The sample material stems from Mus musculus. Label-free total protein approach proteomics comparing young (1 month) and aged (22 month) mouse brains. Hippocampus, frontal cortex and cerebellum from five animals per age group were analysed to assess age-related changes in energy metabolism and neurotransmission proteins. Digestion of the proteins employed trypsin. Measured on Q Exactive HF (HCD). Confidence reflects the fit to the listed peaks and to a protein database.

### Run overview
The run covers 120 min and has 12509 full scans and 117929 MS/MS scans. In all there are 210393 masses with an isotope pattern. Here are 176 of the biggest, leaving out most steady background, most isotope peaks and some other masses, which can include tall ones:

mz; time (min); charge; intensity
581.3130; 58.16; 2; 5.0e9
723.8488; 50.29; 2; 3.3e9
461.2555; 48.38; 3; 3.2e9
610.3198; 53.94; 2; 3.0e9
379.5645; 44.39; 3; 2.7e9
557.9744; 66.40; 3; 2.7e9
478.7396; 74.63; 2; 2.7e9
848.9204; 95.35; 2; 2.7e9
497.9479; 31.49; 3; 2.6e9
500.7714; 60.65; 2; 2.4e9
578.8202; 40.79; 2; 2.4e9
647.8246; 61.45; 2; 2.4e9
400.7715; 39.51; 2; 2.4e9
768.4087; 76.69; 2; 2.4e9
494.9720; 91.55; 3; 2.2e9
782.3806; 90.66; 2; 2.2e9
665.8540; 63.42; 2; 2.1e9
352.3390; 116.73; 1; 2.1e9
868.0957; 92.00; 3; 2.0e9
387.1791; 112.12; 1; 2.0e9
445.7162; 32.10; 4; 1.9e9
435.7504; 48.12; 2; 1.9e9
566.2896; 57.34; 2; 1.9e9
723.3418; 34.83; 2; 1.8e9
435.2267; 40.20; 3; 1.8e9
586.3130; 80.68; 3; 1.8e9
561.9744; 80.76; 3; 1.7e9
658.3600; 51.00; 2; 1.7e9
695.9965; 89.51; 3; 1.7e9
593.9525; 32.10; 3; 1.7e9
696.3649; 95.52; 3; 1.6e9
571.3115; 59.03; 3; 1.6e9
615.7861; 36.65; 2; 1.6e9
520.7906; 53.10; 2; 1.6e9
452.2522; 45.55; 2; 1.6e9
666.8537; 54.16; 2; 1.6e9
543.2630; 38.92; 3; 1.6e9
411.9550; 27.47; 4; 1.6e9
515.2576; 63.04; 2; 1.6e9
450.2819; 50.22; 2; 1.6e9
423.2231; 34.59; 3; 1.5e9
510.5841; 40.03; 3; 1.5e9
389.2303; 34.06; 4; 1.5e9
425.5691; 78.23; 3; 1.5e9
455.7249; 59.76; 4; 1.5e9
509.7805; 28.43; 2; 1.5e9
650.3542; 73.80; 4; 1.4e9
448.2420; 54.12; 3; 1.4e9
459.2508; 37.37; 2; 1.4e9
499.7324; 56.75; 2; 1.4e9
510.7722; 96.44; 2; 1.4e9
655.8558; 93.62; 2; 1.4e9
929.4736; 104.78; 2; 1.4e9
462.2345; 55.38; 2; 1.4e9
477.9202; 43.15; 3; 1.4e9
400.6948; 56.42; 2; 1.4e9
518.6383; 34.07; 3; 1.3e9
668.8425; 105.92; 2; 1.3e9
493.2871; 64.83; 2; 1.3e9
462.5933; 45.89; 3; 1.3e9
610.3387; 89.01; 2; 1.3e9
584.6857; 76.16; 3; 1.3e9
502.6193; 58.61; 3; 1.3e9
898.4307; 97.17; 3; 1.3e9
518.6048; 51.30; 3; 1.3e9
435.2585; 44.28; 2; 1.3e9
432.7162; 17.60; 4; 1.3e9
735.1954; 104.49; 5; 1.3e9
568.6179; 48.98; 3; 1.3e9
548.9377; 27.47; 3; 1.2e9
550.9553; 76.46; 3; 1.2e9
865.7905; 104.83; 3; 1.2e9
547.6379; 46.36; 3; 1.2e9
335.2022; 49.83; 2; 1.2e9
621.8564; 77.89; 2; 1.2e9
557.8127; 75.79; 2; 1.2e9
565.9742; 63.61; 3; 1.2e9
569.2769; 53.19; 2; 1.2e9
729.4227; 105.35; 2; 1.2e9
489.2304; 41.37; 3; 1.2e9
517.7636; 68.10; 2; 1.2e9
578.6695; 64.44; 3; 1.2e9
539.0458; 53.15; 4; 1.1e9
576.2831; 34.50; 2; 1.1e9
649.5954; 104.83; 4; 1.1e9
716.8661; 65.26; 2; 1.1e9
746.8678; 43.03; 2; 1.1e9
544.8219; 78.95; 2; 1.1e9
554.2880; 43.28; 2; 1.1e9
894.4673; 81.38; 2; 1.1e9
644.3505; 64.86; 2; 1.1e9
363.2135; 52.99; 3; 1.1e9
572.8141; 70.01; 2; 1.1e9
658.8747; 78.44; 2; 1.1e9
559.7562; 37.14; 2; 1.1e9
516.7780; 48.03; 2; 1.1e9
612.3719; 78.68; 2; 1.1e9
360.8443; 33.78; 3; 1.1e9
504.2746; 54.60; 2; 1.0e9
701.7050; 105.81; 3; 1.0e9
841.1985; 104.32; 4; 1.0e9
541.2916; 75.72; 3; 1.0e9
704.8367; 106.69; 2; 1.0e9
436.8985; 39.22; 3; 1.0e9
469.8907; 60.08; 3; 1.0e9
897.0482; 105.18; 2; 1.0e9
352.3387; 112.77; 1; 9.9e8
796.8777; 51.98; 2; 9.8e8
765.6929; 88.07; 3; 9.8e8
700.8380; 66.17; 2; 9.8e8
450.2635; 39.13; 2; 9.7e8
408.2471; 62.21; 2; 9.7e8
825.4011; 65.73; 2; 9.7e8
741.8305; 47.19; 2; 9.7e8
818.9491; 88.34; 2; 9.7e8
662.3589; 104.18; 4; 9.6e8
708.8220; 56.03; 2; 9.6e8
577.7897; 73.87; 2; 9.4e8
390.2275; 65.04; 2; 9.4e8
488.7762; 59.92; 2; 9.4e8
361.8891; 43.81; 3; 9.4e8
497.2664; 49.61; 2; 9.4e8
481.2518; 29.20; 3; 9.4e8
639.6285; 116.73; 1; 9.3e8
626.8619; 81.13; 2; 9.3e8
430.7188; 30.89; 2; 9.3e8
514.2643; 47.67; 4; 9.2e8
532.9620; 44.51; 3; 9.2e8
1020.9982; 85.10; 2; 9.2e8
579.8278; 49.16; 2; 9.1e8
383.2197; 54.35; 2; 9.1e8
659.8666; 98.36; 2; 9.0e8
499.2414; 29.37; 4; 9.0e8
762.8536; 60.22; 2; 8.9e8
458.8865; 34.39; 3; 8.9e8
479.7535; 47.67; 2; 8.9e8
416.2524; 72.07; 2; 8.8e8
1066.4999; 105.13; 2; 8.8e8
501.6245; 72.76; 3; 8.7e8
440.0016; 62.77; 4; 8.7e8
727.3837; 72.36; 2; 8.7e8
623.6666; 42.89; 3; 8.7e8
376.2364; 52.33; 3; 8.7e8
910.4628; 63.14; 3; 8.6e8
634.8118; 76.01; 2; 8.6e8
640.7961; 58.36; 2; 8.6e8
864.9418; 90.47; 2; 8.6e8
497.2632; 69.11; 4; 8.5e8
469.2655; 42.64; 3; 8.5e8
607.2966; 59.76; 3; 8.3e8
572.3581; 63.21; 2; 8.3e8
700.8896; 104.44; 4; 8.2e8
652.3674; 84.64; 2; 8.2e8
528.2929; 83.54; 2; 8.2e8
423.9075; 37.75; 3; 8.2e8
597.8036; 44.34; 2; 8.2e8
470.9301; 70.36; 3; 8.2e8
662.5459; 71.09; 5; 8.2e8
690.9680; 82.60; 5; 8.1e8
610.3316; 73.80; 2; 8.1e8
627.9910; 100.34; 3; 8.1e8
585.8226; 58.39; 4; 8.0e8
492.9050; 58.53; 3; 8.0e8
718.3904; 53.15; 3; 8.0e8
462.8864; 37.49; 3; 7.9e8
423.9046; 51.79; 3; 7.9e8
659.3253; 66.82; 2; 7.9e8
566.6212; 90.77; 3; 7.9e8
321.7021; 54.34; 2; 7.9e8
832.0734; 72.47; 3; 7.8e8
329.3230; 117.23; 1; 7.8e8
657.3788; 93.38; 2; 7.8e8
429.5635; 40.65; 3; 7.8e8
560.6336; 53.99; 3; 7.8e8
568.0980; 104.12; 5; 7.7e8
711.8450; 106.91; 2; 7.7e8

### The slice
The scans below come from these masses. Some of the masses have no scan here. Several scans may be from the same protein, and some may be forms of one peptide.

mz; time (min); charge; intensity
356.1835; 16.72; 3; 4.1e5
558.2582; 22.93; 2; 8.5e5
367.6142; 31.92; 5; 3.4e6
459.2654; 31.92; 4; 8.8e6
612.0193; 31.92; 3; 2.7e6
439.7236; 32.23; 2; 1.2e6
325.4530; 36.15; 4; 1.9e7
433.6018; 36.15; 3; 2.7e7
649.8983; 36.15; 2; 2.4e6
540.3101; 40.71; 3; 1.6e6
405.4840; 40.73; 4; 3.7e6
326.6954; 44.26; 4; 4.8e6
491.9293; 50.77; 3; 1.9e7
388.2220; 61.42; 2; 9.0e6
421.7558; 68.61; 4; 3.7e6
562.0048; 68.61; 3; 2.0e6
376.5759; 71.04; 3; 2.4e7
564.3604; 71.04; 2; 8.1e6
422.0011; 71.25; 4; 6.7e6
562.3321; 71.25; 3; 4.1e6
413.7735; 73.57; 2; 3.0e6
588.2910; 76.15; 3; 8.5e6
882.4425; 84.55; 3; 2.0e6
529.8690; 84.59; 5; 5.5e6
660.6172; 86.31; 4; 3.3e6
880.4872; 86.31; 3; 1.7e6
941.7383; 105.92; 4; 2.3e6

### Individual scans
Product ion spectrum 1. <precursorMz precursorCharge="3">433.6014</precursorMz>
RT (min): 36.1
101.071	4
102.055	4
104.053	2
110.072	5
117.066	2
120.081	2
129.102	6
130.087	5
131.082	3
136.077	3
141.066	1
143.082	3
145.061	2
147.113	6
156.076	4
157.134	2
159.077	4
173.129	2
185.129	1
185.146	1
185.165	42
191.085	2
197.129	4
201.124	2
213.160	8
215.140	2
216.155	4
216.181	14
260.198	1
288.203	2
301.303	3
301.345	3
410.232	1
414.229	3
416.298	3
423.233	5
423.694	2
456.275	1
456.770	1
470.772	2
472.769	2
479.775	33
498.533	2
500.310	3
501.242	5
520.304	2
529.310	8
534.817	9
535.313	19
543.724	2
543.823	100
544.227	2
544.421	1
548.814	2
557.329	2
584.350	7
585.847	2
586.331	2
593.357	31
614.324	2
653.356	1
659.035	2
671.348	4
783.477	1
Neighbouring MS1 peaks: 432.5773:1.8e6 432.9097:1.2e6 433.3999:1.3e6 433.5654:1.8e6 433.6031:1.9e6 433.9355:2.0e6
Annotation:
| m/z | ion |
|---|---|
| 147.113 | y_1 |
| 260.198 | y_2 |
| 416.298 | y_3 |
| 500.310 | y_8(2+) |
| 543.823 | y_9(2+) |
| 593.357 | y_10(2+) |
| 213.160 | b_2 |
| 520.304 | b_9(2+) |
| 129.102 | y_1-18 |
| 130.087 | y_1-17 |
| 783.477 | y_6-17 |
| 456.275 | y_7-17(2+) |
| 534.817 | y_9-18(2+) |
| 535.313 | y_9-17(2+) |
| 584.350 | y_10-18(2+) |
| 185.165 | a_2 |
| 131.082 | int. SA-28 |
| 141.066 | int. SA-18 |
| 159.077 | int. SA |
| 101.071 | Q immonium |
Peptide: LVSAQIRDRLK
Assignment confidence: 99%
Other possibilities: -
From: C-1-tetrahydrofolate synthase, cytoplasmic (Mthfd1, Q922D8)

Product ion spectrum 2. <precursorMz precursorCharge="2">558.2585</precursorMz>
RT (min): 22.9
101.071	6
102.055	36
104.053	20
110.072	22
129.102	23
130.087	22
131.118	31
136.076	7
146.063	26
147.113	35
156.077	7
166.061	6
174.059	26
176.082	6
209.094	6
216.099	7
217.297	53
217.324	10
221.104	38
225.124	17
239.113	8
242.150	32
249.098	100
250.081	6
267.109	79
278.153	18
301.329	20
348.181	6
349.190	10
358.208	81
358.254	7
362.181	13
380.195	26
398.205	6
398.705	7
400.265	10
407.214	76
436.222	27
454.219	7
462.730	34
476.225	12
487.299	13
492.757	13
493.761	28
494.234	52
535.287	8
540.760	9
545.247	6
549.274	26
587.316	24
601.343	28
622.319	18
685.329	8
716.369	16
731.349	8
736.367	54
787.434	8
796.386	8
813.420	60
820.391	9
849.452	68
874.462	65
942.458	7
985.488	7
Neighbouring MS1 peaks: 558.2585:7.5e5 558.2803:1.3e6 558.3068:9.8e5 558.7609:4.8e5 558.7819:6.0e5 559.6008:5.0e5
Annotation:
| m/z | ion |
|---|---|
| 147.113 | y_1 |
| 400.265 | y_3 |
| 487.299 | y_4 |
| 601.343 | y_5 |
| 716.369 | y_6 |
| 813.420 | y_7 |
| 407.214 | y_7(2+) |
| 942.458 | y_8 |
| 174.059 | b_1 |
| 129.102 | y_1-18 |
| 130.087 | y_1-17 |
| 398.205 | y_7-18(2+) |
| 398.705 | y_7-17(2+) |
| 462.730 | y_8-18(2+) |
| 146.063 | a_1 |
| 102.055 | E immonium |
| 104.053 | M immonium |
Peptide: (ac)-MEPDNSPRK
Assignment confidence: 99%
Other possibilities: -
From: Protein phosphatase 1 regulatory subunit 1A (Ppp1r1a, Q9ERT9)
Probable co-eluting peptide: EHINSVSAMK (2+, m/z 558.28): b_2 267.109, y_2 278.153, y_3 349.190, b_3 380.195, y_4 436.222, b_4 494.234, y_5 535.287, y_6 622.319, y_7 736.367, y_8 849.452

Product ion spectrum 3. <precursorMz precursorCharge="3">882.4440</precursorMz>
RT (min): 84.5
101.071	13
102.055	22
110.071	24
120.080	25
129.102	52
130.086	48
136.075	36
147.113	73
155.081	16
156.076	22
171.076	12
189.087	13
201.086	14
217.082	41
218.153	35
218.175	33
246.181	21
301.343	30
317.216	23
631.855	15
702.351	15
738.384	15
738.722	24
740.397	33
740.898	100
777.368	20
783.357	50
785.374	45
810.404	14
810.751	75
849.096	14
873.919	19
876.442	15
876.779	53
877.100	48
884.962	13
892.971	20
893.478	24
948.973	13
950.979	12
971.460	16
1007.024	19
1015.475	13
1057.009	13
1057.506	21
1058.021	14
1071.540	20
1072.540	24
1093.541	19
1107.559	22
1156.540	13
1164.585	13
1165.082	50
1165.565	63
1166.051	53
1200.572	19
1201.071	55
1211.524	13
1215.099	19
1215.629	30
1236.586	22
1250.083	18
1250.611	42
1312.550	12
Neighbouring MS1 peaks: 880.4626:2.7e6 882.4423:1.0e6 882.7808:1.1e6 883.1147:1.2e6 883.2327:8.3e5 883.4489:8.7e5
Annotation:
| m/z | ion |
|---|---|
| 147.113 | y_1 |
| 246.181 | y_2 |
| 317.216 | y_3 |
| 217.082 | b_2 |
| 1200.572 | b_22(2+) |
| 129.102 | y_1-18 |
| 130.086 | y_1-17 |
| 1156.540 | b_21-17(2+) |
| 189.087 | a_2 |
| 876.442 | precursor-18(3+) |
| 102.055 | E immonium |
| 110.071 | H immonium |
| 120.080 | F immonium |
Peptide: TDTDAELDLVSRLSREHGAFDAVK
Assignment confidence: 90%
Other possibilities: -
From: C-1-tetrahydrofolate synthase, cytoplasmic (Mthfd1, Q922D8)

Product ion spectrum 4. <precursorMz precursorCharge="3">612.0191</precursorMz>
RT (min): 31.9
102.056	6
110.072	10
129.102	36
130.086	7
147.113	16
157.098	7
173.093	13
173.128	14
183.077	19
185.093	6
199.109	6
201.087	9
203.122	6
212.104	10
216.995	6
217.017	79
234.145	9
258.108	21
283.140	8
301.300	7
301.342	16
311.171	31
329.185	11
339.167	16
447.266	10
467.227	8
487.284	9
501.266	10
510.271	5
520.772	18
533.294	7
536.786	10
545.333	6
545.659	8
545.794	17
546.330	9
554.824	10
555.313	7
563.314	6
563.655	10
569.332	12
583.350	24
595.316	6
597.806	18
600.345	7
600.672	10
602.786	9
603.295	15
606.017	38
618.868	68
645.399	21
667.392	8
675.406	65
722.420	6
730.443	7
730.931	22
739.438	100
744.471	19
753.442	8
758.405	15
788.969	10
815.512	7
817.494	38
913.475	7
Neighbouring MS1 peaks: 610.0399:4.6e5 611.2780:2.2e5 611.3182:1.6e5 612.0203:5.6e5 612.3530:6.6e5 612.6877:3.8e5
Annotation:
| m/z | ion |
|---|---|
| 147.113 | y_1 |
| 234.145 | y_2 |
| 447.266 | y_4 |
| 546.330 | y_5 |
| 645.399 | y_6 |
| 744.471 | y_7 |
| 815.512 | y_8 |
| 583.350 | y_11(2+) |
| 618.868 | y_12(2+) |
| 675.406 | y_13(2+) |
| 739.438 | y_14(2+) |
| 788.969 | y_15(2+) |
| 817.494 | y_16(2+) |
| 201.087 | b_2 |
| 258.108 | b_3 |
| 510.271 | b_10(2+) |
| 545.794 | b_11(2+) |
| 595.316 | b_12(2+) |
| 129.102 | y_1-18 |
| 130.086 | y_1-17 |
| 730.443 | y_14-18(2+) |
| 730.931 | y_14-17(2+) |
| 183.077 | b_2-18 |
| 339.167 | b_4-18 |
| 467.227 | b_5-18 |
| 501.266 | b_10-18(2+) |
| 536.786 | b_11-18(2+) |
| 102.056 | a_1 |
| 173.093 | a_2 |
| 606.017 | precursor-18(3+) |
| 157.098 | int. GV |
| 110.072 | H immonium |
Peptide: EAGVQIAGRHAVVVGRSK
Assignment confidence: 99%
Other possibilities: -
From: C-1-tetrahydrofolate synthase, cytoplasmic (Mthfd1, Q922D8)

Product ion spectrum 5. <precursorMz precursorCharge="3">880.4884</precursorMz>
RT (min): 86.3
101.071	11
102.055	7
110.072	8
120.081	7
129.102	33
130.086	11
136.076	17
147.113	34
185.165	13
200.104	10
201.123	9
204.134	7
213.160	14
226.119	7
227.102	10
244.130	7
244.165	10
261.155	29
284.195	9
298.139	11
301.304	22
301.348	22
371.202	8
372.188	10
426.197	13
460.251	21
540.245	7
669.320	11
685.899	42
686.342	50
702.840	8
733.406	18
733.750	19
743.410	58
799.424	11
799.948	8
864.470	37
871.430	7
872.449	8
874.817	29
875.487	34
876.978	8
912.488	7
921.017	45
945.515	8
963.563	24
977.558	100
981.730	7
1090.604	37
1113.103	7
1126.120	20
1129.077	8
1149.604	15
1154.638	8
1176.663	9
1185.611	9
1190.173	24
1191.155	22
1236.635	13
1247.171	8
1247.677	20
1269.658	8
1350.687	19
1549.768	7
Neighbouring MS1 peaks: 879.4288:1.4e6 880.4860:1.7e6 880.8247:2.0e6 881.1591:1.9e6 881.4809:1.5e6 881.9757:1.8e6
Annotation:
| m/z | ion |
|---|---|
| 147.113 | y_1 |
| 261.155 | y_2 |
| 460.251 | y_4 |
| 686.342 | y_6 |
| 799.424 | y_7 |
| 1154.638 | y_10 |
| 1269.658 | y_11 |
| 1129.077 | y_20(2+) |
| 685.899 | b_12(2+) |
| 743.410 | b_13(2+) |
| 799.948 | b_14(2+) |
| 864.470 | b_15(2+) |
| 921.017 | b_16(2+) |
| 977.558 | b_17(2+) |
| 1090.604 | b_19(2+) |
| 1126.120 | b_20(2+) |
| 1247.171 | b_22(2+) |
| 129.102 | y_1-18 |
| 130.086 | y_1-17 |
| 244.130 | y_2-17 |
| 371.202 | y_3-18 |
| 372.188 | y_3-17 |
| 669.320 | y_6-17 |
| 912.488 | b_16-17(2+) |
| 874.817 | precursor-17(3+) |
| 200.104 | int. AQ |
| 227.102 | int. PE |
| 298.139 | int. PEA |
| 426.197 | int. PEAQ |
| 101.071 | Q immonium |
| 102.055 | E immonium |
| 136.076 | Y immonium |
| 1247.677 | b_22(2+) iso1 |
Peptide: IRIIAQRIYGADDIELLPEAQNK
Assignment confidence: 99%
Other possibilities: -
From: C-1-tetrahydrofolate synthase, cytoplasmic (Mthfd1, Q922D8)

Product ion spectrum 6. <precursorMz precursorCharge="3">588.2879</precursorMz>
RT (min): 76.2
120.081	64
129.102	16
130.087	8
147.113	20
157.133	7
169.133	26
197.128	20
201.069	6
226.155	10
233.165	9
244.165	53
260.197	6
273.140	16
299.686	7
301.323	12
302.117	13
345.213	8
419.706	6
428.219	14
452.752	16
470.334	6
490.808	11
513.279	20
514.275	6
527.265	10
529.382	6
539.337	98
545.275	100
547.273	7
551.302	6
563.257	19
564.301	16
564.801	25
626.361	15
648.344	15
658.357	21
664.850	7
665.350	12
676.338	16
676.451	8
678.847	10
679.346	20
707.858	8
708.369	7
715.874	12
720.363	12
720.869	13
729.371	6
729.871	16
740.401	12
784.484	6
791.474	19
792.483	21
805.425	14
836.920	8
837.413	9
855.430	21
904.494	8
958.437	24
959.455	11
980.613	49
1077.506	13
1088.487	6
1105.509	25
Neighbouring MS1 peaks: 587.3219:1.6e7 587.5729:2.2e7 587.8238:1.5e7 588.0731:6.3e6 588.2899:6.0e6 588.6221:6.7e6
Annotation:
| m/z | ion |
|---|---|
| 147.113 | y_1 |
| 244.165 | y_2 |
| 345.213 | y_3 |
| 545.275 | y_5 |
| 273.140 | y_5(2+) |
| 658.357 | y_6 |
| 805.425 | y_7 |
| 513.279 | b_5 |
| 626.361 | b_6 |
| 740.401 | b_7 |
| 855.430 | b_8 |
| 428.219 | b_8(2+) |
| 958.437 | b_9 |
| 1105.509 | b_10 |
| 129.102 | y_1-18 |
| 130.087 | y_1-17 |
| 226.155 | y_2-18 |
| 527.265 | y_5-18 |
| 837.413 | b_8-18 |
| 419.706 | b_8-17(2+) |
| 1088.487 | b_10-17 |
| 157.133 | a_2 |
| 1077.506 | a_10 |
| 201.069 | int. PC |
| 302.117 | int. PCT |
| 120.081 | F immonium |
Peptide: LARGDLNDCFIPCTPK
Assignment confidence: 90%
Other possibilities: -
From: C-1-tetrahydrofolate synthase, cytoplasmic (Mthfd1, Q922D8)

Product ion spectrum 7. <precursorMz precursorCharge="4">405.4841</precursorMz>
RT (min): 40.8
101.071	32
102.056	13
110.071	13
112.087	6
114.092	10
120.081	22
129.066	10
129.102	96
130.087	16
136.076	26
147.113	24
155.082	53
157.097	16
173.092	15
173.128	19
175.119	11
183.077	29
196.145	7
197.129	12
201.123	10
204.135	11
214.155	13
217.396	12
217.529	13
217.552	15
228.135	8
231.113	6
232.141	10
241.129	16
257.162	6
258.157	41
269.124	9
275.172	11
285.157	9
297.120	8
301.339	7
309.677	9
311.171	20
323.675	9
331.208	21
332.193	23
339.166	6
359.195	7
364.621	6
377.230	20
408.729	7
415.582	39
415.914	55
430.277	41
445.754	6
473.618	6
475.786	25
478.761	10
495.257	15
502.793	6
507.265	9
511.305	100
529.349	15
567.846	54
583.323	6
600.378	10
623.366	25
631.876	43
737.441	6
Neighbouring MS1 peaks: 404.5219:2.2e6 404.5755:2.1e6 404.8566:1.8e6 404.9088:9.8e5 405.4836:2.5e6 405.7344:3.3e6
Relative to scan 4, the neutral mass is about 215.13 Da lighter. Moved by the same mass: scan 4's y_4 to 232.141 (y_2 here), y_5 to 331.208 (y_3 here), y_6 to 430.277 (y_4 here), y_7 to 529.349 (y_5 here), y_8 to 600.378 (y_6 here).
Annotation:
| m/z | ion |
|---|---|
| 175.119 | y_1 |
| 232.141 | y_2 |
| 331.208 | y_3 |
| 430.277 | y_4 |
| 529.349 | y_5 |
| 600.378 | y_6 |
| 737.441 | y_7 |
| 475.786 | y_9(2+) |
| 511.305 | y_10(2+) |
| 567.846 | y_11(2+) |
| 631.876 | y_12(2+) |
| 473.618 | y_14(3+) |
| 502.793 | y_10-17(2+) |
| 623.366 | y_12-17(2+) |
| 183.077 | b_2-18 |
| 339.166 | b_4-18 |
| 102.056 | a_1 |
| 173.092 | a_2 |
| 228.135 | int. AGV |
| 285.157 | int. GVQ |
| 101.071 | Q immonium |
| 110.071 | H immonium |
| 112.087 | R-17 immonium |
Peptide: EAGVQIAGRHAVVVGR
Assignment confidence: 99%
Other possibilities: -
From: C-1-tetrahydrofolate synthase, cytoplasmic (Mthfd1, Q922D8)

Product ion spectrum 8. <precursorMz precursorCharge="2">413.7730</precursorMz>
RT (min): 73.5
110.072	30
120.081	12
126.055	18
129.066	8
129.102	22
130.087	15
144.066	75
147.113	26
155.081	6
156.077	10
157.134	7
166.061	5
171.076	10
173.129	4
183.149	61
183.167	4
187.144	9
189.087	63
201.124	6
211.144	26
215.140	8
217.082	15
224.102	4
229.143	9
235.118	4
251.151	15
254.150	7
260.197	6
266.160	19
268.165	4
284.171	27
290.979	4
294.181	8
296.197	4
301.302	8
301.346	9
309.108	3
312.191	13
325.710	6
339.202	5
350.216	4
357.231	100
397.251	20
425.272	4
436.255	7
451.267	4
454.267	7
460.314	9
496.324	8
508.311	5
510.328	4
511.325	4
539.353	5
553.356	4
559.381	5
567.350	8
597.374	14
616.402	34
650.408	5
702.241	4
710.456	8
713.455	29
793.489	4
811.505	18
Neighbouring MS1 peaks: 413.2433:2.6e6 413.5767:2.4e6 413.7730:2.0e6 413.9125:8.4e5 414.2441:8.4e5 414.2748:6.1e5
Annotation:
| m/z | ion |
|---|---|
| 147.113 | y_1 |
| 260.197 | y_2 |
| 460.314 | y_4 |
| 559.381 | y_5 |
| 616.402 | y_6 |
| 713.455 | y_7 |
| 357.231 | y_7(2+) |
| 211.144 | b_2 |
| 268.165 | b_3 |
| 454.267 | b_5 |
| 567.350 | b_6 |
| 129.102 | y_1-18 |
| 130.087 | y_1-17 |
| 436.255 | b_5-18 |
| 183.149 | a_2 |
| 539.353 | a_6 |
| 254.150 | int. PGV |
Peptide: LPGVSLLK
Assignment confidence: 90%
Other possibilities: -
Probable co-eluting peptide: DTPLTLTVLHK (3+, m/z 413.24): b_2 217.082, y_2 284.171, y_4 496.324, y_5 597.374, y_6 710.456, y_7 811.505

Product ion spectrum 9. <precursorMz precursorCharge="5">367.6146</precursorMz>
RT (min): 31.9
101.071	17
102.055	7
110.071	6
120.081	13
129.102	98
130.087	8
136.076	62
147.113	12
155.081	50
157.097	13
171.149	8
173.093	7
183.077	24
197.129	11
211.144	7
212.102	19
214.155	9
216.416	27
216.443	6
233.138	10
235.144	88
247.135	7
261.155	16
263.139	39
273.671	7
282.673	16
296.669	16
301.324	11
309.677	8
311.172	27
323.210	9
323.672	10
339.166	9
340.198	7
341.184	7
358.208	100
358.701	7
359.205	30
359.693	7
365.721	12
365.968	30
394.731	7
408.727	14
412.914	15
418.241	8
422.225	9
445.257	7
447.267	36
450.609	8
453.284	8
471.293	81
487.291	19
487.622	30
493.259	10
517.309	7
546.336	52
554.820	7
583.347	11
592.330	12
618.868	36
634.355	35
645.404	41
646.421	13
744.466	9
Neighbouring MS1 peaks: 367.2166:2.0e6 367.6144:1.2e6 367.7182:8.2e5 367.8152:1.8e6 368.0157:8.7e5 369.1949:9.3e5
The same neutral mass as scan 4, in a different charge state and at about the same time. Recurring here: scan 4's y_1, y_4, y_5, y_6, y_7, y_11(2+) and y_12(2+).
Annotation:
| m/z | ion |
|---|---|
| 147.113 | y_1 |
| 447.267 | y_4 |
| 546.336 | y_5 |
| 273.671 | y_5(2+) |
| 645.404 | y_6 |
| 323.210 | y_6(2+) |
| 744.466 | y_7 |
| 583.347 | y_11(2+) |
| 618.868 | y_12(2+) |
| 412.914 | y_12(3+) |
| 450.609 | y_13(3+) |
| 129.102 | y_1-18 |
| 130.087 | y_1-17 |
| 183.077 | b_2-18 |
| 339.166 | b_4-18 |
| 102.055 | a_1 |
| 173.093 | a_2 |
| 422.225 | int. AGRH |
| 101.071 | Q immonium |
| 110.071 | H immonium |
Peptide: EAGVQIAGRHAVVVGRSK
Assignment confidence: 90%
Other possibilities: -
From: C-1-tetrahydrofolate synthase, cytoplasmic (Mthfd1, Q922D8)

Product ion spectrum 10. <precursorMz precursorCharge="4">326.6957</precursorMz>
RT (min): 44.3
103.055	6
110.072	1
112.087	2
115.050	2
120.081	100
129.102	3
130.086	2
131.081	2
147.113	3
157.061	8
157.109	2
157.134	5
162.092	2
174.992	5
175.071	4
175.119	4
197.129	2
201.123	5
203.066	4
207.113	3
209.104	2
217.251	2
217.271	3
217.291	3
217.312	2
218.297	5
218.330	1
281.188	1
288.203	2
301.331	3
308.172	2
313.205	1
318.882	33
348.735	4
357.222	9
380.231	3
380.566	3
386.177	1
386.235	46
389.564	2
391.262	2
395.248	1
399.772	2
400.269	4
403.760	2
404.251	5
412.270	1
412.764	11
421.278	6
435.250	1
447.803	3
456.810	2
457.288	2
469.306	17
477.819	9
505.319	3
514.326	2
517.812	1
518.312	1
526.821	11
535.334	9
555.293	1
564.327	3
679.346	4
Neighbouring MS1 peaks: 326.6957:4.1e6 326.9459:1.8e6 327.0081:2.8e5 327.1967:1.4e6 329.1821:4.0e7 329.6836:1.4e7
Annotation:
| m/z | ion |
|---|---|
| 175.119 | y_1 |
| 288.203 | y_2 |
| 421.278 | y_6(2+) |
| 281.188 | y_6(3+) |
| 477.819 | y_7(2+) |
| 318.882 | y_7(3+) |
| 535.334 | y_8(2+) |
| 357.222 | y_8(3+) |
| 386.235 | y_9(3+) |
| 157.109 | y_1-18 |
| 348.735 | y_5-17(2+) |
| 412.764 | y_6-17(2+) |
| 469.306 | y_7-17(2+) |
| 526.821 | y_8-17(2+) |
| 207.113 | a_2 |
| 175.071 | int. SD-28 |
| 203.066 | int. SD |
| 112.087 | R-17 immonium |
| 120.081 | F immonium |
Peptide: FSDIQIRRLR
Assignment confidence: 95%
Other possibilities: -
From: C-1-tetrahydrofolate synthase, cytoplasmic (Mthfd1, Q922D8)

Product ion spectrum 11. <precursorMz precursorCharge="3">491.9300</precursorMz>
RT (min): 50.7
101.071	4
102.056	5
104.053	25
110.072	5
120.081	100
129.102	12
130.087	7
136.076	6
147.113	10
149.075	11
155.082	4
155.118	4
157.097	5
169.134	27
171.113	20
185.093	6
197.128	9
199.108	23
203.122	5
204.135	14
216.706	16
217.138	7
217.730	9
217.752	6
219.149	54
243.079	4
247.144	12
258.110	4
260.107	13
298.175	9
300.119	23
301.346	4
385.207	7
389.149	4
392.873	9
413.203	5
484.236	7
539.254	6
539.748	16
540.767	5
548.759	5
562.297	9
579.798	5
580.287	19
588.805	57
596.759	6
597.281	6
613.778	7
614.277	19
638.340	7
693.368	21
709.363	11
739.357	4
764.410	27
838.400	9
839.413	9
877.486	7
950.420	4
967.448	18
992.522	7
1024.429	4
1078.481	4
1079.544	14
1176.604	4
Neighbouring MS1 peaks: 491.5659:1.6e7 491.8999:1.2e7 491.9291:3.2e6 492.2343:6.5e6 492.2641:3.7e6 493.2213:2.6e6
Annotation:
| m/z | ion |
|---|---|
| 147.113 | y_1 |
| 580.287 | y_5 |
| 693.368 | y_6 |
| 764.410 | y_7 |
| 877.486 | y_8 |
| 992.522 | y_9 |
| 1079.544 | y_10 |
| 1176.604 | y_11 |
| 588.805 | y_11(2+) |
| 392.873 | y_11(3+) |
| 638.340 | y_12(2+) |
| 199.108 | b_2 |
| 298.175 | b_3 |
| 597.281 | b_6 |
| 129.102 | y_1-18 |
| 130.087 | y_1-17 |
| 579.798 | y_11-18(2+) |
| 171.113 | a_2 |
| 300.119 | int. PSD |
| 413.203 | int. PSDI |
Peptide: TPVPSDIAISRSCK
Assignment confidence: 99%
Other possibilities: -
From: C-1-tetrahydrofolate synthase, cytoplasmic (Mthfd1, Q922D8)

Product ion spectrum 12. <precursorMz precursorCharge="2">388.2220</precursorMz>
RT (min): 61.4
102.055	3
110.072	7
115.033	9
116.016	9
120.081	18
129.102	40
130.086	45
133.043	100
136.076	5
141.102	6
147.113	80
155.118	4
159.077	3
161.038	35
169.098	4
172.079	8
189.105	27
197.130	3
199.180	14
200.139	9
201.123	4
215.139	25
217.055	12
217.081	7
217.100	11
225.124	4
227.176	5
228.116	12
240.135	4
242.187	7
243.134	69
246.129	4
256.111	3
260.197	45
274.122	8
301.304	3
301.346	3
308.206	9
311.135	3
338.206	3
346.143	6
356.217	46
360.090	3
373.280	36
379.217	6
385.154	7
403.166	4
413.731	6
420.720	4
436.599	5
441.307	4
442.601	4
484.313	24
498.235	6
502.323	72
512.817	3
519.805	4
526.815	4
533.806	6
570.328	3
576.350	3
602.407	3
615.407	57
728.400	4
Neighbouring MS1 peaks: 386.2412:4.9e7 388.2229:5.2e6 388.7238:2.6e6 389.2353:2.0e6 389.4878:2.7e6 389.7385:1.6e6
Annotation:
| m/z | ion |
|---|---|
| 147.113 | y_1 |
| 260.197 | y_2 |
| 373.280 | y_3 |
| 502.323 | y_4 |
| 615.407 | y_5 |
| 308.206 | y_5(2+) |
| 161.038 | b_2 |
| 274.122 | b_3 |
| 403.166 | b_4 |
| 129.102 | y_1-18 |
| 130.086 | y_1-17 |
| 242.187 | y_2-18 |
| 484.313 | y_4-18 |
| 256.111 | b_3-18 |
| 385.154 | b_4-18 |
| 498.235 | b_5-18 |
| 133.043 | a_2 |
| 246.129 | a_3 |
| 379.217 | precursor-18(2+) |
| 189.105 | int. CL-28 |
| 199.180 | int. LI-28 |
| 215.139 | int. LE-28 |
| 217.100 | int. CL |
| 225.124 | int. LE-18 |
| 227.176 | int. LI |
| 243.134 | int. LE |
| 338.206 | int. LEL-18 |
| 346.143 | int. CLE |
| 356.217 | int. LEL |
| 102.055 | E immonium |
Peptide: GCLELIK
Assignment confidence: 99%
Other possibilities: -
From: C-1-tetrahydrofolate synthase, cytoplasmic (Mthfd1, Q922D8)

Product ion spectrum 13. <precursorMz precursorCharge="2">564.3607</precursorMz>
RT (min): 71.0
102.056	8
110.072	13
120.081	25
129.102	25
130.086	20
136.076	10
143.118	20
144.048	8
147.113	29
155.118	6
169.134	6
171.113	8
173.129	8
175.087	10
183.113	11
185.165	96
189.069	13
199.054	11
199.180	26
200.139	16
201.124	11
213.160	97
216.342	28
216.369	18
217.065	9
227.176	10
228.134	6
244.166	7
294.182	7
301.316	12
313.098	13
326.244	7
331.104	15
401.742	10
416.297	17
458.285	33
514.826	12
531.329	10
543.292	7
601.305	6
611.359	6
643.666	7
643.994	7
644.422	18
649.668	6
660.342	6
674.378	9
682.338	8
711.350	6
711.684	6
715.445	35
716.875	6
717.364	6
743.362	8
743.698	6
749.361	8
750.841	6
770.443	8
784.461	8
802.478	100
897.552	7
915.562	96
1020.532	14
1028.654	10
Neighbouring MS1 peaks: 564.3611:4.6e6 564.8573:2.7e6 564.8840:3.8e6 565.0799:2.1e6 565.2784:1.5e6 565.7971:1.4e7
Annotation:
| m/z | ion |
|---|---|
| 147.113 | y_1 |
| 416.297 | y_3 |
| 531.329 | y_4 |
| 715.445 | y_6 |
| 802.478 | y_7 |
| 401.742 | y_7(2+) |
| 915.562 | y_8 |
| 458.285 | y_8(2+) |
| 1028.654 | y_9 |
| 514.826 | y_9(2+) |
| 213.160 | b_2 |
| 326.244 | b_3 |
| 129.102 | y_1-18 |
| 130.086 | y_1-17 |
| 784.461 | y_7-18 |
| 897.552 | y_8-18 |
| 185.165 | a_2 |
| 173.129 | int. LS-28 |
| 183.113 | int. LS-18 |
| 199.180 | int. LL-28 |
| 201.124 | int. LS |
| 227.176 | int. LL |
Peptide: VLLSALDRLK
Assignment confidence: 99%
Other possibilities: -
From: C-1-tetrahydrofolate synthase, cytoplasmic (Mthfd1, Q922D8)

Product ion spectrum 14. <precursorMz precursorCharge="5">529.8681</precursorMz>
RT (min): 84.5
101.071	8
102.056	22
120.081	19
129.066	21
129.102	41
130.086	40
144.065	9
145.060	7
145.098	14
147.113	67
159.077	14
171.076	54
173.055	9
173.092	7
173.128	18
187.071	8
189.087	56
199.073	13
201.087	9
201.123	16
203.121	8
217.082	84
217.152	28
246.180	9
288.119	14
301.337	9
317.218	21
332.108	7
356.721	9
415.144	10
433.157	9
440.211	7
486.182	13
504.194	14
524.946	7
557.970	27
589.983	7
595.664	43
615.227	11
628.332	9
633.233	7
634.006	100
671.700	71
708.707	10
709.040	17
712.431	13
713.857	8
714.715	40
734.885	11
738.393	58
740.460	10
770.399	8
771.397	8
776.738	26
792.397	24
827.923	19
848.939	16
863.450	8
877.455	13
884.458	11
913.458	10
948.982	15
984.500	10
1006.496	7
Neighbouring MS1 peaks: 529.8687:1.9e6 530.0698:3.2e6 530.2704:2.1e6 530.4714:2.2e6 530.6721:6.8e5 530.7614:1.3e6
The same neutral mass as scan 3, at another charge and at about the same time. The peaks in common include scan 3's b_2, y_1, y_2 and y_3.
Annotation:
| m/z | ion |
|---|---|
| 147.113 | y_1 |
| 246.180 | y_2 |
| 317.218 | y_3 |
| 524.946 | y_14(3+) |
| 557.970 | y_15(3+) |
| 595.664 | y_16(3+) |
| 634.006 | y_17(3+) |
| 671.700 | y_18(3+) |
| 714.715 | y_19(3+) |
| 738.393 | y_20(3+) |
| 776.738 | y_21(3+) |
| 217.082 | b_2 |
| 433.157 | b_4 |
| 504.194 | b_5 |
| 633.233 | b_6 |
| 129.102 | y_1-18 |
| 130.086 | y_1-17 |
| 734.885 | y_13-17(2+) |
| 199.073 | b_2-18 |
| 415.144 | b_4-18 |
| 486.182 | b_5-18 |
| 615.227 | b_6-18 |
| 827.923 | b_15-18(2+) |
| 189.087 | a_2 |
| 101.071 | int. GA-28 |
| 129.066 | int. GA |
| 159.077 | int. DA-28 |
| 173.092 | int. AE-28 |
| 173.128 | int. LS-28 |
| 187.071 | int. DA |
| 201.087 | int. AE |
| 201.123 | int. LS |
| 288.119 | int. TDA |
| 332.108 | int. DTD |
| 102.056 | E immonium |
| 120.081 | F immonium |
Peptide: TDTDAELDLVSRLSREHGAFDAVK
Assignment confidence: 99%
Other possibilities: -
From: C-1-tetrahydrofolate synthase, cytoplasmic (Mthfd1, Q922D8)

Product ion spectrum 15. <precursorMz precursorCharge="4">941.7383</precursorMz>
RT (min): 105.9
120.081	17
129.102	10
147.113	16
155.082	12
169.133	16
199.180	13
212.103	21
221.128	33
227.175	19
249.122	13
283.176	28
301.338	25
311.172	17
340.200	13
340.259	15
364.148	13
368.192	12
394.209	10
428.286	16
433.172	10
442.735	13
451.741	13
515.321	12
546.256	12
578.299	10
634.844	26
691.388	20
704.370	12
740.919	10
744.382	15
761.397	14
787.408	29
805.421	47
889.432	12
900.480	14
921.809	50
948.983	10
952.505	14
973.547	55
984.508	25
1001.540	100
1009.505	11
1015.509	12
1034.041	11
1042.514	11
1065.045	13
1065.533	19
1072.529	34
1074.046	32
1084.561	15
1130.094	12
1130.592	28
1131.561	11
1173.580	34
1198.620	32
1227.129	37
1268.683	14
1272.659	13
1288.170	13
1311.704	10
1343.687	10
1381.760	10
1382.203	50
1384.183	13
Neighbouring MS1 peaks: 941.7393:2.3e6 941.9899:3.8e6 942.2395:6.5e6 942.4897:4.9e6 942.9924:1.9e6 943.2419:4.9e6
Annotation:
| m/z | ion |
|---|---|
| 147.113 | y_1 |
| 761.397 | y_13(2+) |
| 948.983 | y_16(2+) |
| 984.508 | y_17(2+) |
| 1034.041 | y_18(2+) |
| 1084.561 | y_19(2+) |
| 1198.620 | y_21(2+) |
| 1227.129 | y_22(2+) |
| 1382.203 | y_26(2+) |
| 921.809 | y_26(3+) |
| 704.370 | b_6 |
| 805.421 | b_7 |
| 451.741 | b_8(2+) |
| 1001.540 | b_9 |
| 1311.704 | b_13 |
| 129.102 | y_1-18 |
| 787.408 | b_7-18 |
| 394.209 | b_7-18(2+) |
| 442.735 | b_8-18(2+) |
| 973.547 | a_9 |
| 212.103 | int. PGG |
| 311.172 | int. VPGG |
| 368.192 | int. PGGVG |
| 120.081 | F immonium |
Peptide: ERASFITPVPGGVGPMTVAMLMQSTVESAQRFLQK
Assignment confidence: 90%
Other possibilities: -
From: C-1-tetrahydrofolate synthase, cytoplasmic (Mthfd1, Q922D8)
Probable co-eluting peptide: LIIVEGCQRQGAIVAVTGDGVNDSPALK (3+, m/z 941.84): b_2 227.175, b_3 340.259, y_4 428.286, y_5 515.321, y_9 900.480, y_10 1015.509, y_11 1072.529, y_12 1173.580, b_12 1268.683, y_14 1343.687, b_13 1381.760

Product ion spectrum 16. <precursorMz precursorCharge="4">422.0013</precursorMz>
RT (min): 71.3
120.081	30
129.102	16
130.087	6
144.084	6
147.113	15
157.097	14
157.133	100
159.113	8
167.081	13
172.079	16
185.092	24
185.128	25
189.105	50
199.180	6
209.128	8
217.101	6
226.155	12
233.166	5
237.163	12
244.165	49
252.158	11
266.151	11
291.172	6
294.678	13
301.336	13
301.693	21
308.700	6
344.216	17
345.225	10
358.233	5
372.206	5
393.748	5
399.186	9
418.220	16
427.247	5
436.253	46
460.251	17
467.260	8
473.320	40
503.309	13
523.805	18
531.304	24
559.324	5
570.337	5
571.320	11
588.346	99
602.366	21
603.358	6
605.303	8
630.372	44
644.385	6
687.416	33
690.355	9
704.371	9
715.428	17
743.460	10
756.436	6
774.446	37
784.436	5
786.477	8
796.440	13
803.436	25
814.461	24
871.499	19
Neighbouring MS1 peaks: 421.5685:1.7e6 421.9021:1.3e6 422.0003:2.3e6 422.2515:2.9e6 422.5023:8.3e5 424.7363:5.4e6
Annotation:
| m/z | ion |
|---|---|
| 147.113 | y_1 |
| 473.320 | y_4 |
| 237.163 | y_4(2+) |
| 588.346 | y_5 |
| 294.678 | y_5(2+) |
| 687.416 | y_6 |
| 774.446 | y_7 |
| 871.499 | y_8 |
| 436.253 | y_8(2+) |
| 291.172 | y_8(3+) |
| 185.128 | b_2 |
| 715.428 | b_6 |
| 129.102 | y_1-18 |
| 130.087 | y_1-17 |
| 571.320 | y_5-17 |
| 756.436 | y_7-18 |
| 427.247 | y_8-18(2+) |
| 157.133 | a_2 |
| 157.097 | int. PS-28 |
| 167.081 | int. PS-18 |
| 185.092 | int. PS |
| 399.186 | int. PSVN(deam) |
| 418.220 | int. FNR |
| 531.304 | int. LFNR |
| 120.081 | F immonium |
Peptide: ALFNRLVPSVN(deam)GIRK
Assignment confidence: 99%
Other possibilities: -
From: C-1-tetrahydrofolate synthase, cytoplasmic (Mthfd1, Q922D8)

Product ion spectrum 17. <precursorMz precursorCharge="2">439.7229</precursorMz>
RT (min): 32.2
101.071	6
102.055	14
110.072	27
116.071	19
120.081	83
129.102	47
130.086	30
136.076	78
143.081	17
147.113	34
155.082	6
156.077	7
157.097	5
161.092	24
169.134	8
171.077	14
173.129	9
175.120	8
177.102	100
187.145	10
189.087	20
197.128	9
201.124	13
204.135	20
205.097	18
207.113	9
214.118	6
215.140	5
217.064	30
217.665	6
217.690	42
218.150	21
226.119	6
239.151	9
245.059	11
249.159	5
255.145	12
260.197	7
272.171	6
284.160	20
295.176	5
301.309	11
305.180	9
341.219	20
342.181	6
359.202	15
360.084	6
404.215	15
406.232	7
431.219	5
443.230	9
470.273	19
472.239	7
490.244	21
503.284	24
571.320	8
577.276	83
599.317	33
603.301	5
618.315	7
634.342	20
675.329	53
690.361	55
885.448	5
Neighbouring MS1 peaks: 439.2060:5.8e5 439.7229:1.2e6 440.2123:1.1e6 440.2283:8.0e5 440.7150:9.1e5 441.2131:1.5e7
Annotation:
| m/z | ion |
|---|---|
| 175.120 | y_1 |
| 272.171 | y_2 |
| 359.202 | y_3 |
| 490.244 | y_4 |
| 577.276 | y_5 |
| 690.361 | y_6 |
| 189.087 | b_2 |
| 255.145 | y_2-17 |
| 342.181 | y_3-17 |
| 171.077 | b_2-18 |
| 284.160 | b_3-18 |
| 161.092 | a_2 |
Peptide: STLSMSPR
Assignment confidence: 99%
Other possibilities: -
From: Protein phosphatase 1 regulatory subunit 1A (Ppp1r1a, Q9ERT9)

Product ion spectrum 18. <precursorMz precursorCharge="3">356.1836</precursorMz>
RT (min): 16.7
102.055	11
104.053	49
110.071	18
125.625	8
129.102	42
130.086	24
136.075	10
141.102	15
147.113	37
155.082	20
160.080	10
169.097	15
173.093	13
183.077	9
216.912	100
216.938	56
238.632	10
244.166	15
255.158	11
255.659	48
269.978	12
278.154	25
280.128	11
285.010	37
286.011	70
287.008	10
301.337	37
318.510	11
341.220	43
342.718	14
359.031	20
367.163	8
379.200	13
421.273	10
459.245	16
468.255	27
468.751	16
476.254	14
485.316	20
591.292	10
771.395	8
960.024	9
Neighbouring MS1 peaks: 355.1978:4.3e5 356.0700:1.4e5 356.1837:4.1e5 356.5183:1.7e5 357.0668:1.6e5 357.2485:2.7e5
Annotation:
| m/z | ion |
|---|---|
| 147.113 | y_1 |
| 278.154 | y_2 |
| 379.200 | y_3 |
| 476.254 | y_4 |
| 238.632 | y_4(2+) |
| 468.255 | y_8(2+) |
| 591.292 | b_5 |
| 129.102 | y_1-18 |
| 130.086 | y_1-17 |
| 459.245 | y_8-18(2+) |
| 104.053 | M immonium |
Peptide: MTRTTPTMK
Assignment confidence: 95%
Other possibilities: -
From: Protein phosphatase 1 regulatory subunit 1A (Ppp1r1a, Q9ERT9)

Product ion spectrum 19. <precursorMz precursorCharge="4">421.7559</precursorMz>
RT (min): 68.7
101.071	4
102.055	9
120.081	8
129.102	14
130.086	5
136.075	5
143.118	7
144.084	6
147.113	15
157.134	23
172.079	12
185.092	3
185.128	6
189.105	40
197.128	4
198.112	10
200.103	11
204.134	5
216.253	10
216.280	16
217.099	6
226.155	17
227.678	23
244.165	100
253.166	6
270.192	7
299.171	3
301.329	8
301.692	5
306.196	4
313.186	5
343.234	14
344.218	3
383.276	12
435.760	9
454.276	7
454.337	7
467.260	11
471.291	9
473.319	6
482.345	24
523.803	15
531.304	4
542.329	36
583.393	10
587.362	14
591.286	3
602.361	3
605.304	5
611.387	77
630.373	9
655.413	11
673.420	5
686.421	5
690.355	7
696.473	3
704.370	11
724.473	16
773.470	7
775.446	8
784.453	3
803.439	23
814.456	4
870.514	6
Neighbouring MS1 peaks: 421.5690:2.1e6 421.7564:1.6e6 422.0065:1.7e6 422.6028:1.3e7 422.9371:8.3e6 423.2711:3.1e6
Relative to scan 16, this peptide measures about 0.98 Da lighter. Recurring here: scan 16's b_2, y_1 and y_4. Shifted by that mass, divided by the ion's charge: scan 16's y_5 to 587.362, y_8 to 870.514, y_8(2+) to 435.760.
Annotation:
| m/z | ion |
|---|---|
| 147.113 | y_1 |
| 473.319 | y_4 |
| 587.362 | y_5 |
| 870.514 | y_8 |
| 435.760 | y_8(2+) |
| 185.128 | b_2 |
| 129.102 | y_1-18 |
| 130.086 | y_1-17 |
| 157.134 | a_2 |
| 531.304 | int. LFNR |
| 120.081 | F immonium |
Peptide: ALFNRLVPSVNGIRK
Assignment confidence: 99%
Other possibilities: -
From: C-1-tetrahydrofolate synthase, cytoplasmic (Mthfd1, Q922D8)
Probable co-eluting peptide: LRLVEIAQVPK (3+, m/z 422.60): y_2 244.165, b_2 270.192, y_3 343.234, b_3 383.276, y_4 471.291, b_4 482.345, y_5 542.329, b_5 611.387, y_6 655.413, b_6 724.473, y_7 784.453

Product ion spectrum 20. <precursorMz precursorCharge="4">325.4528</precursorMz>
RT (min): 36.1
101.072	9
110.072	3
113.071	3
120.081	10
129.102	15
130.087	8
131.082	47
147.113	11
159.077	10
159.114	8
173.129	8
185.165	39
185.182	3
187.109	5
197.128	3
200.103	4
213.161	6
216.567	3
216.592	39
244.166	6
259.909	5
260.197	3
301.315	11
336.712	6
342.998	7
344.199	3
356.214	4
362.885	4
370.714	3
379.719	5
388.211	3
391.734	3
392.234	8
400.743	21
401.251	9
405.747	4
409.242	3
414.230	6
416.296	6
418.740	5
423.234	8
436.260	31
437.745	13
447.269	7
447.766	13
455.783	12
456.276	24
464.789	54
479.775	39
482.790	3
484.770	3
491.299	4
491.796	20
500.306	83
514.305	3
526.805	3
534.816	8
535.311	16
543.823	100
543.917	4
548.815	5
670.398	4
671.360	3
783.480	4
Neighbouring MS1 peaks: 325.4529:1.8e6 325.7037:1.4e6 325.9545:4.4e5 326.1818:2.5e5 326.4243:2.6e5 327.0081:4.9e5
Same neutral mass as scan 1, in a different charge state and at about the same time. The peaks in common include scan 1's b_2, y_1, y_2, y_3, y_8(2+) and y_9(2+).
Annotation:
| m/z | ion |
|---|---|
| 147.113 | y_1 |
| 260.197 | y_2 |
| 416.296 | y_3 |
| 464.789 | y_7(2+) |
| 500.306 | y_8(2+) |
| 543.823 | y_9(2+) |
| 362.885 | y_9(3+) |
| 213.161 | b_2 |
| 129.102 | y_1-18 |
| 130.087 | y_1-17 |
| 670.398 | y_5-17 |
| 783.480 | y_6-17 |
| 455.783 | y_7-18(2+) |
| 456.276 | y_7-17(2+) |
| 491.299 | y_8-18(2+) |
| 491.796 | y_8-17(2+) |
| 534.816 | y_9-18(2+) |
| 535.311 | y_9-17(2+) |
| 185.165 | a_2 |
| 131.082 | int. SA-28 |
| 159.077 | int. SA |
| 159.114 | int. VS-28 |
| 187.109 | int. VS |
| 200.103 | int. AQ |
| 101.072 | Q immonium |
Peptide: LVSAQIRDRLK
Assignment confidence: 99%
Other possibilities: -
From: C-1-tetrahydrofolate synthase, cytoplasmic (Mthfd1, Q922D8)

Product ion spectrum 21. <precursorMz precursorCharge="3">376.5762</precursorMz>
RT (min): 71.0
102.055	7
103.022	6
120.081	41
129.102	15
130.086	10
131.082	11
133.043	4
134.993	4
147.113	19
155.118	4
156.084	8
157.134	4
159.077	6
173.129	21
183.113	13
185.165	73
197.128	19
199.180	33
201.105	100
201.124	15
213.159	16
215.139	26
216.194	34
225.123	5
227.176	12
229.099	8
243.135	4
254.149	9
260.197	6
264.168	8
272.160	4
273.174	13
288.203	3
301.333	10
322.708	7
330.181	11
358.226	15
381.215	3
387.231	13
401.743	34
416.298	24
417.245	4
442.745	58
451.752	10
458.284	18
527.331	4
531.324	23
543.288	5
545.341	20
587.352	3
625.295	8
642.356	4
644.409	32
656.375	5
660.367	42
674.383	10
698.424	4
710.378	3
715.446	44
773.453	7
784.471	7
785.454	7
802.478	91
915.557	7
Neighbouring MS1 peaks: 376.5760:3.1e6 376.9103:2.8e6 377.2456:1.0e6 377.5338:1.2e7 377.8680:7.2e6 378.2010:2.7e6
The same neutral mass as scan 13, at another charge and at about the same time. Recurring here: that scan's y_1, y_3, y_4, y_6, y_7, y_7(2+), y_8 and y_8(2+).
Annotation:
| m/z | ion |
|---|---|
| 147.113 | y_1 |
| 260.197 | y_2 |
| 416.298 | y_3 |
| 531.324 | y_4 |
| 644.409 | y_5 |
| 322.708 | y_5(2+) |
| 715.446 | y_6 |
| 358.226 | y_6(2+) |
| 802.478 | y_7 |
| 401.743 | y_7(2+) |
| 915.557 | y_8 |
| 458.284 | y_8(2+) |
| 213.159 | b_2 |
| 129.102 | y_1-18 |
| 130.086 | y_1-17 |
| 698.424 | y_6-17 |
| 784.471 | y_7-18 |
| 785.454 | y_7-17 |
| 185.165 | a_2 |
| 254.149 | int. LSA-18 |
| 272.160 | int. LSA |
Peptide: VLLSALDRLK
Assignment confidence: 99%
Other possibilities: -
From: C-1-tetrahydrofolate synthase, cytoplasmic (Mthfd1, Q922D8)

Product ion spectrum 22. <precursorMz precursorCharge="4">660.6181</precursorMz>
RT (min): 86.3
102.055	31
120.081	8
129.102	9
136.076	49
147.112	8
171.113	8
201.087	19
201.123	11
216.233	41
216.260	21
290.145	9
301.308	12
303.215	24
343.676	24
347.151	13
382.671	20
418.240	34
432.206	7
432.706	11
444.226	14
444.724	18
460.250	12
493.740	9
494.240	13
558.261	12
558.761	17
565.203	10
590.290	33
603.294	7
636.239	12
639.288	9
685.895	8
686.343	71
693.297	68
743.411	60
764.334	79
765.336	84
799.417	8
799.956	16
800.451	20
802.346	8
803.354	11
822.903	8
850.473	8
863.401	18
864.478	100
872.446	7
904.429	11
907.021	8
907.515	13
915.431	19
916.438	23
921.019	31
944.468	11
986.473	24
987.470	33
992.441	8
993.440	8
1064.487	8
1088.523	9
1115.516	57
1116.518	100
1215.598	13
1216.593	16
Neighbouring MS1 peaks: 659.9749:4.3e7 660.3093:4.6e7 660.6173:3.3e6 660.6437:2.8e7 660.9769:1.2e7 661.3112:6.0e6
The same neutral mass as scan 5, at another charge and at about the same time. Shared peaks include that scan's b_13(2+), b_14(2+), b_15(2+), b_16(2+), y_1, y_4, y_6 and y_7.
Annotation:
| m/z | ion |
|---|---|
| 147.112 | y_1 |
| 460.250 | y_4 |
| 686.343 | y_6 |
| 343.676 | y_6(2+) |
| 799.417 | y_7 |
| 685.895 | b_12(2+) |
| 743.411 | b_13(2+) |
| 799.956 | b_14(2+) |
| 864.478 | b_15(2+) |
| 921.019 | b_16(2+) |
| 129.102 | y_1-18 |
| 102.055 | E immonium |
| 136.076 | Y immonium |
Peptide: IRIIAQRIYGADDIELLPEAQNK
Assignment confidence: 90%
Other possibilities: -
From: C-1-tetrahydrofolate synthase, cytoplasmic (Mthfd1, Q922D8)
Probable co-eluting peptide: GDYFRYLAEVACGDDRK (3+, m/z 659.98): y_2 303.215, y_3 418.240, y_5 590.290, b_5 639.288, y_6 693.297, y_7 764.334, b_6 802.346, y_8 863.401, b_7 915.431, b_8 986.473, y_9 992.441, b_9 1115.516

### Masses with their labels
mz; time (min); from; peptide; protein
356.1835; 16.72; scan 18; MTRTTPTMK; Ppp1r1a
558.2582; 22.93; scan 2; (ac)-MEPDNSPRK; Ppp1r1a
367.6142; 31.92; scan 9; EAGVQIAGRHAVVVGRSK; Mthfd1
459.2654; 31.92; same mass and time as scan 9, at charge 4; EAGVQIAGRHAVVVGRSK; Mthfd1
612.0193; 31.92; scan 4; EAGVQIAGRHAVVVGRSK; Mthfd1
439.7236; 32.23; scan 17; STLSMSPR; Ppp1r1a
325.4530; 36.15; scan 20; LVSAQIRDRLK; Mthfd1
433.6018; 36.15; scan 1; LVSAQIRDRLK; Mthfd1
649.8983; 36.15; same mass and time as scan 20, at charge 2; LVSAQIRDRLK; Mthfd1
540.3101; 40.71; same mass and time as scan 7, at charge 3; EAGVQIAGRHAVVVGR; Mthfd1
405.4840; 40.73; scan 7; EAGVQIAGRHAVVVGR; Mthfd1
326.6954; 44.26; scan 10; FSDIQIRRLR; Mthfd1
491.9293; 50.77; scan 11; TPVPSDIAISRSCK; Mthfd1
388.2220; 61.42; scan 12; GCLELIK; Mthfd1
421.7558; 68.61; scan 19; ALFNRLVPSVNGIRK; Mthfd1
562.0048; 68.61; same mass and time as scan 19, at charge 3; ALFNRLVPSVNGIRK; Mthfd1
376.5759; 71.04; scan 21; VLLSALDRLK; Mthfd1
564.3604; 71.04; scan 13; VLLSALDRLK; Mthfd1
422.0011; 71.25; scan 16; ALFNRLVPSVN(deam)GIRK; Mthfd1
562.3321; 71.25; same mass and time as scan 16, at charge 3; ALFNRLVPSVN(deam)GIRK; Mthfd1
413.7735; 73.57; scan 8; LPGVSLLK; -
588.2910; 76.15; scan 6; LARGDLNDCFIPCTPK; Mthfd1
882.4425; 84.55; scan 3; TDTDAELDLVSRLSREHGAFDAVK; Mthfd1
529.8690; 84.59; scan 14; TDTDAELDLVSRLSREHGAFDAVK; Mthfd1
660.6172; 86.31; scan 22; IRIIAQRIYGADDIELLPEAQNK; Mthfd1
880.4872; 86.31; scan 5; IRIIAQRIYGADDIELLPEAQNK; Mthfd1
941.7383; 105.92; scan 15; ERASFITPVPGGVGPMTVAMLMQSTVESAQRFLQK; Mthfd1

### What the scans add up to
- Scans 1, 3, 4, 5, 6, 7, 9, 10, 11, 12, 13, 14, 15, 16, 19, 20, 21 and 22: 12 peptides of C-1-tetrahydrofolate synthase, cytoplasmic (Mthfd1, Q922D8). These scans cover residues 11-21, 135-175, 263-297, 314-327, 355-364, 474-498, 761-784 and 826-848 of its 935 residues.
- Scans 2, 17 and 18: 3 peptides of Protein phosphatase 1 regulatory subunit 1A (Ppp1r1a, Q9ERT9). These scans cover residues 1-9, 62-69 and 74-82 of its 171 residues.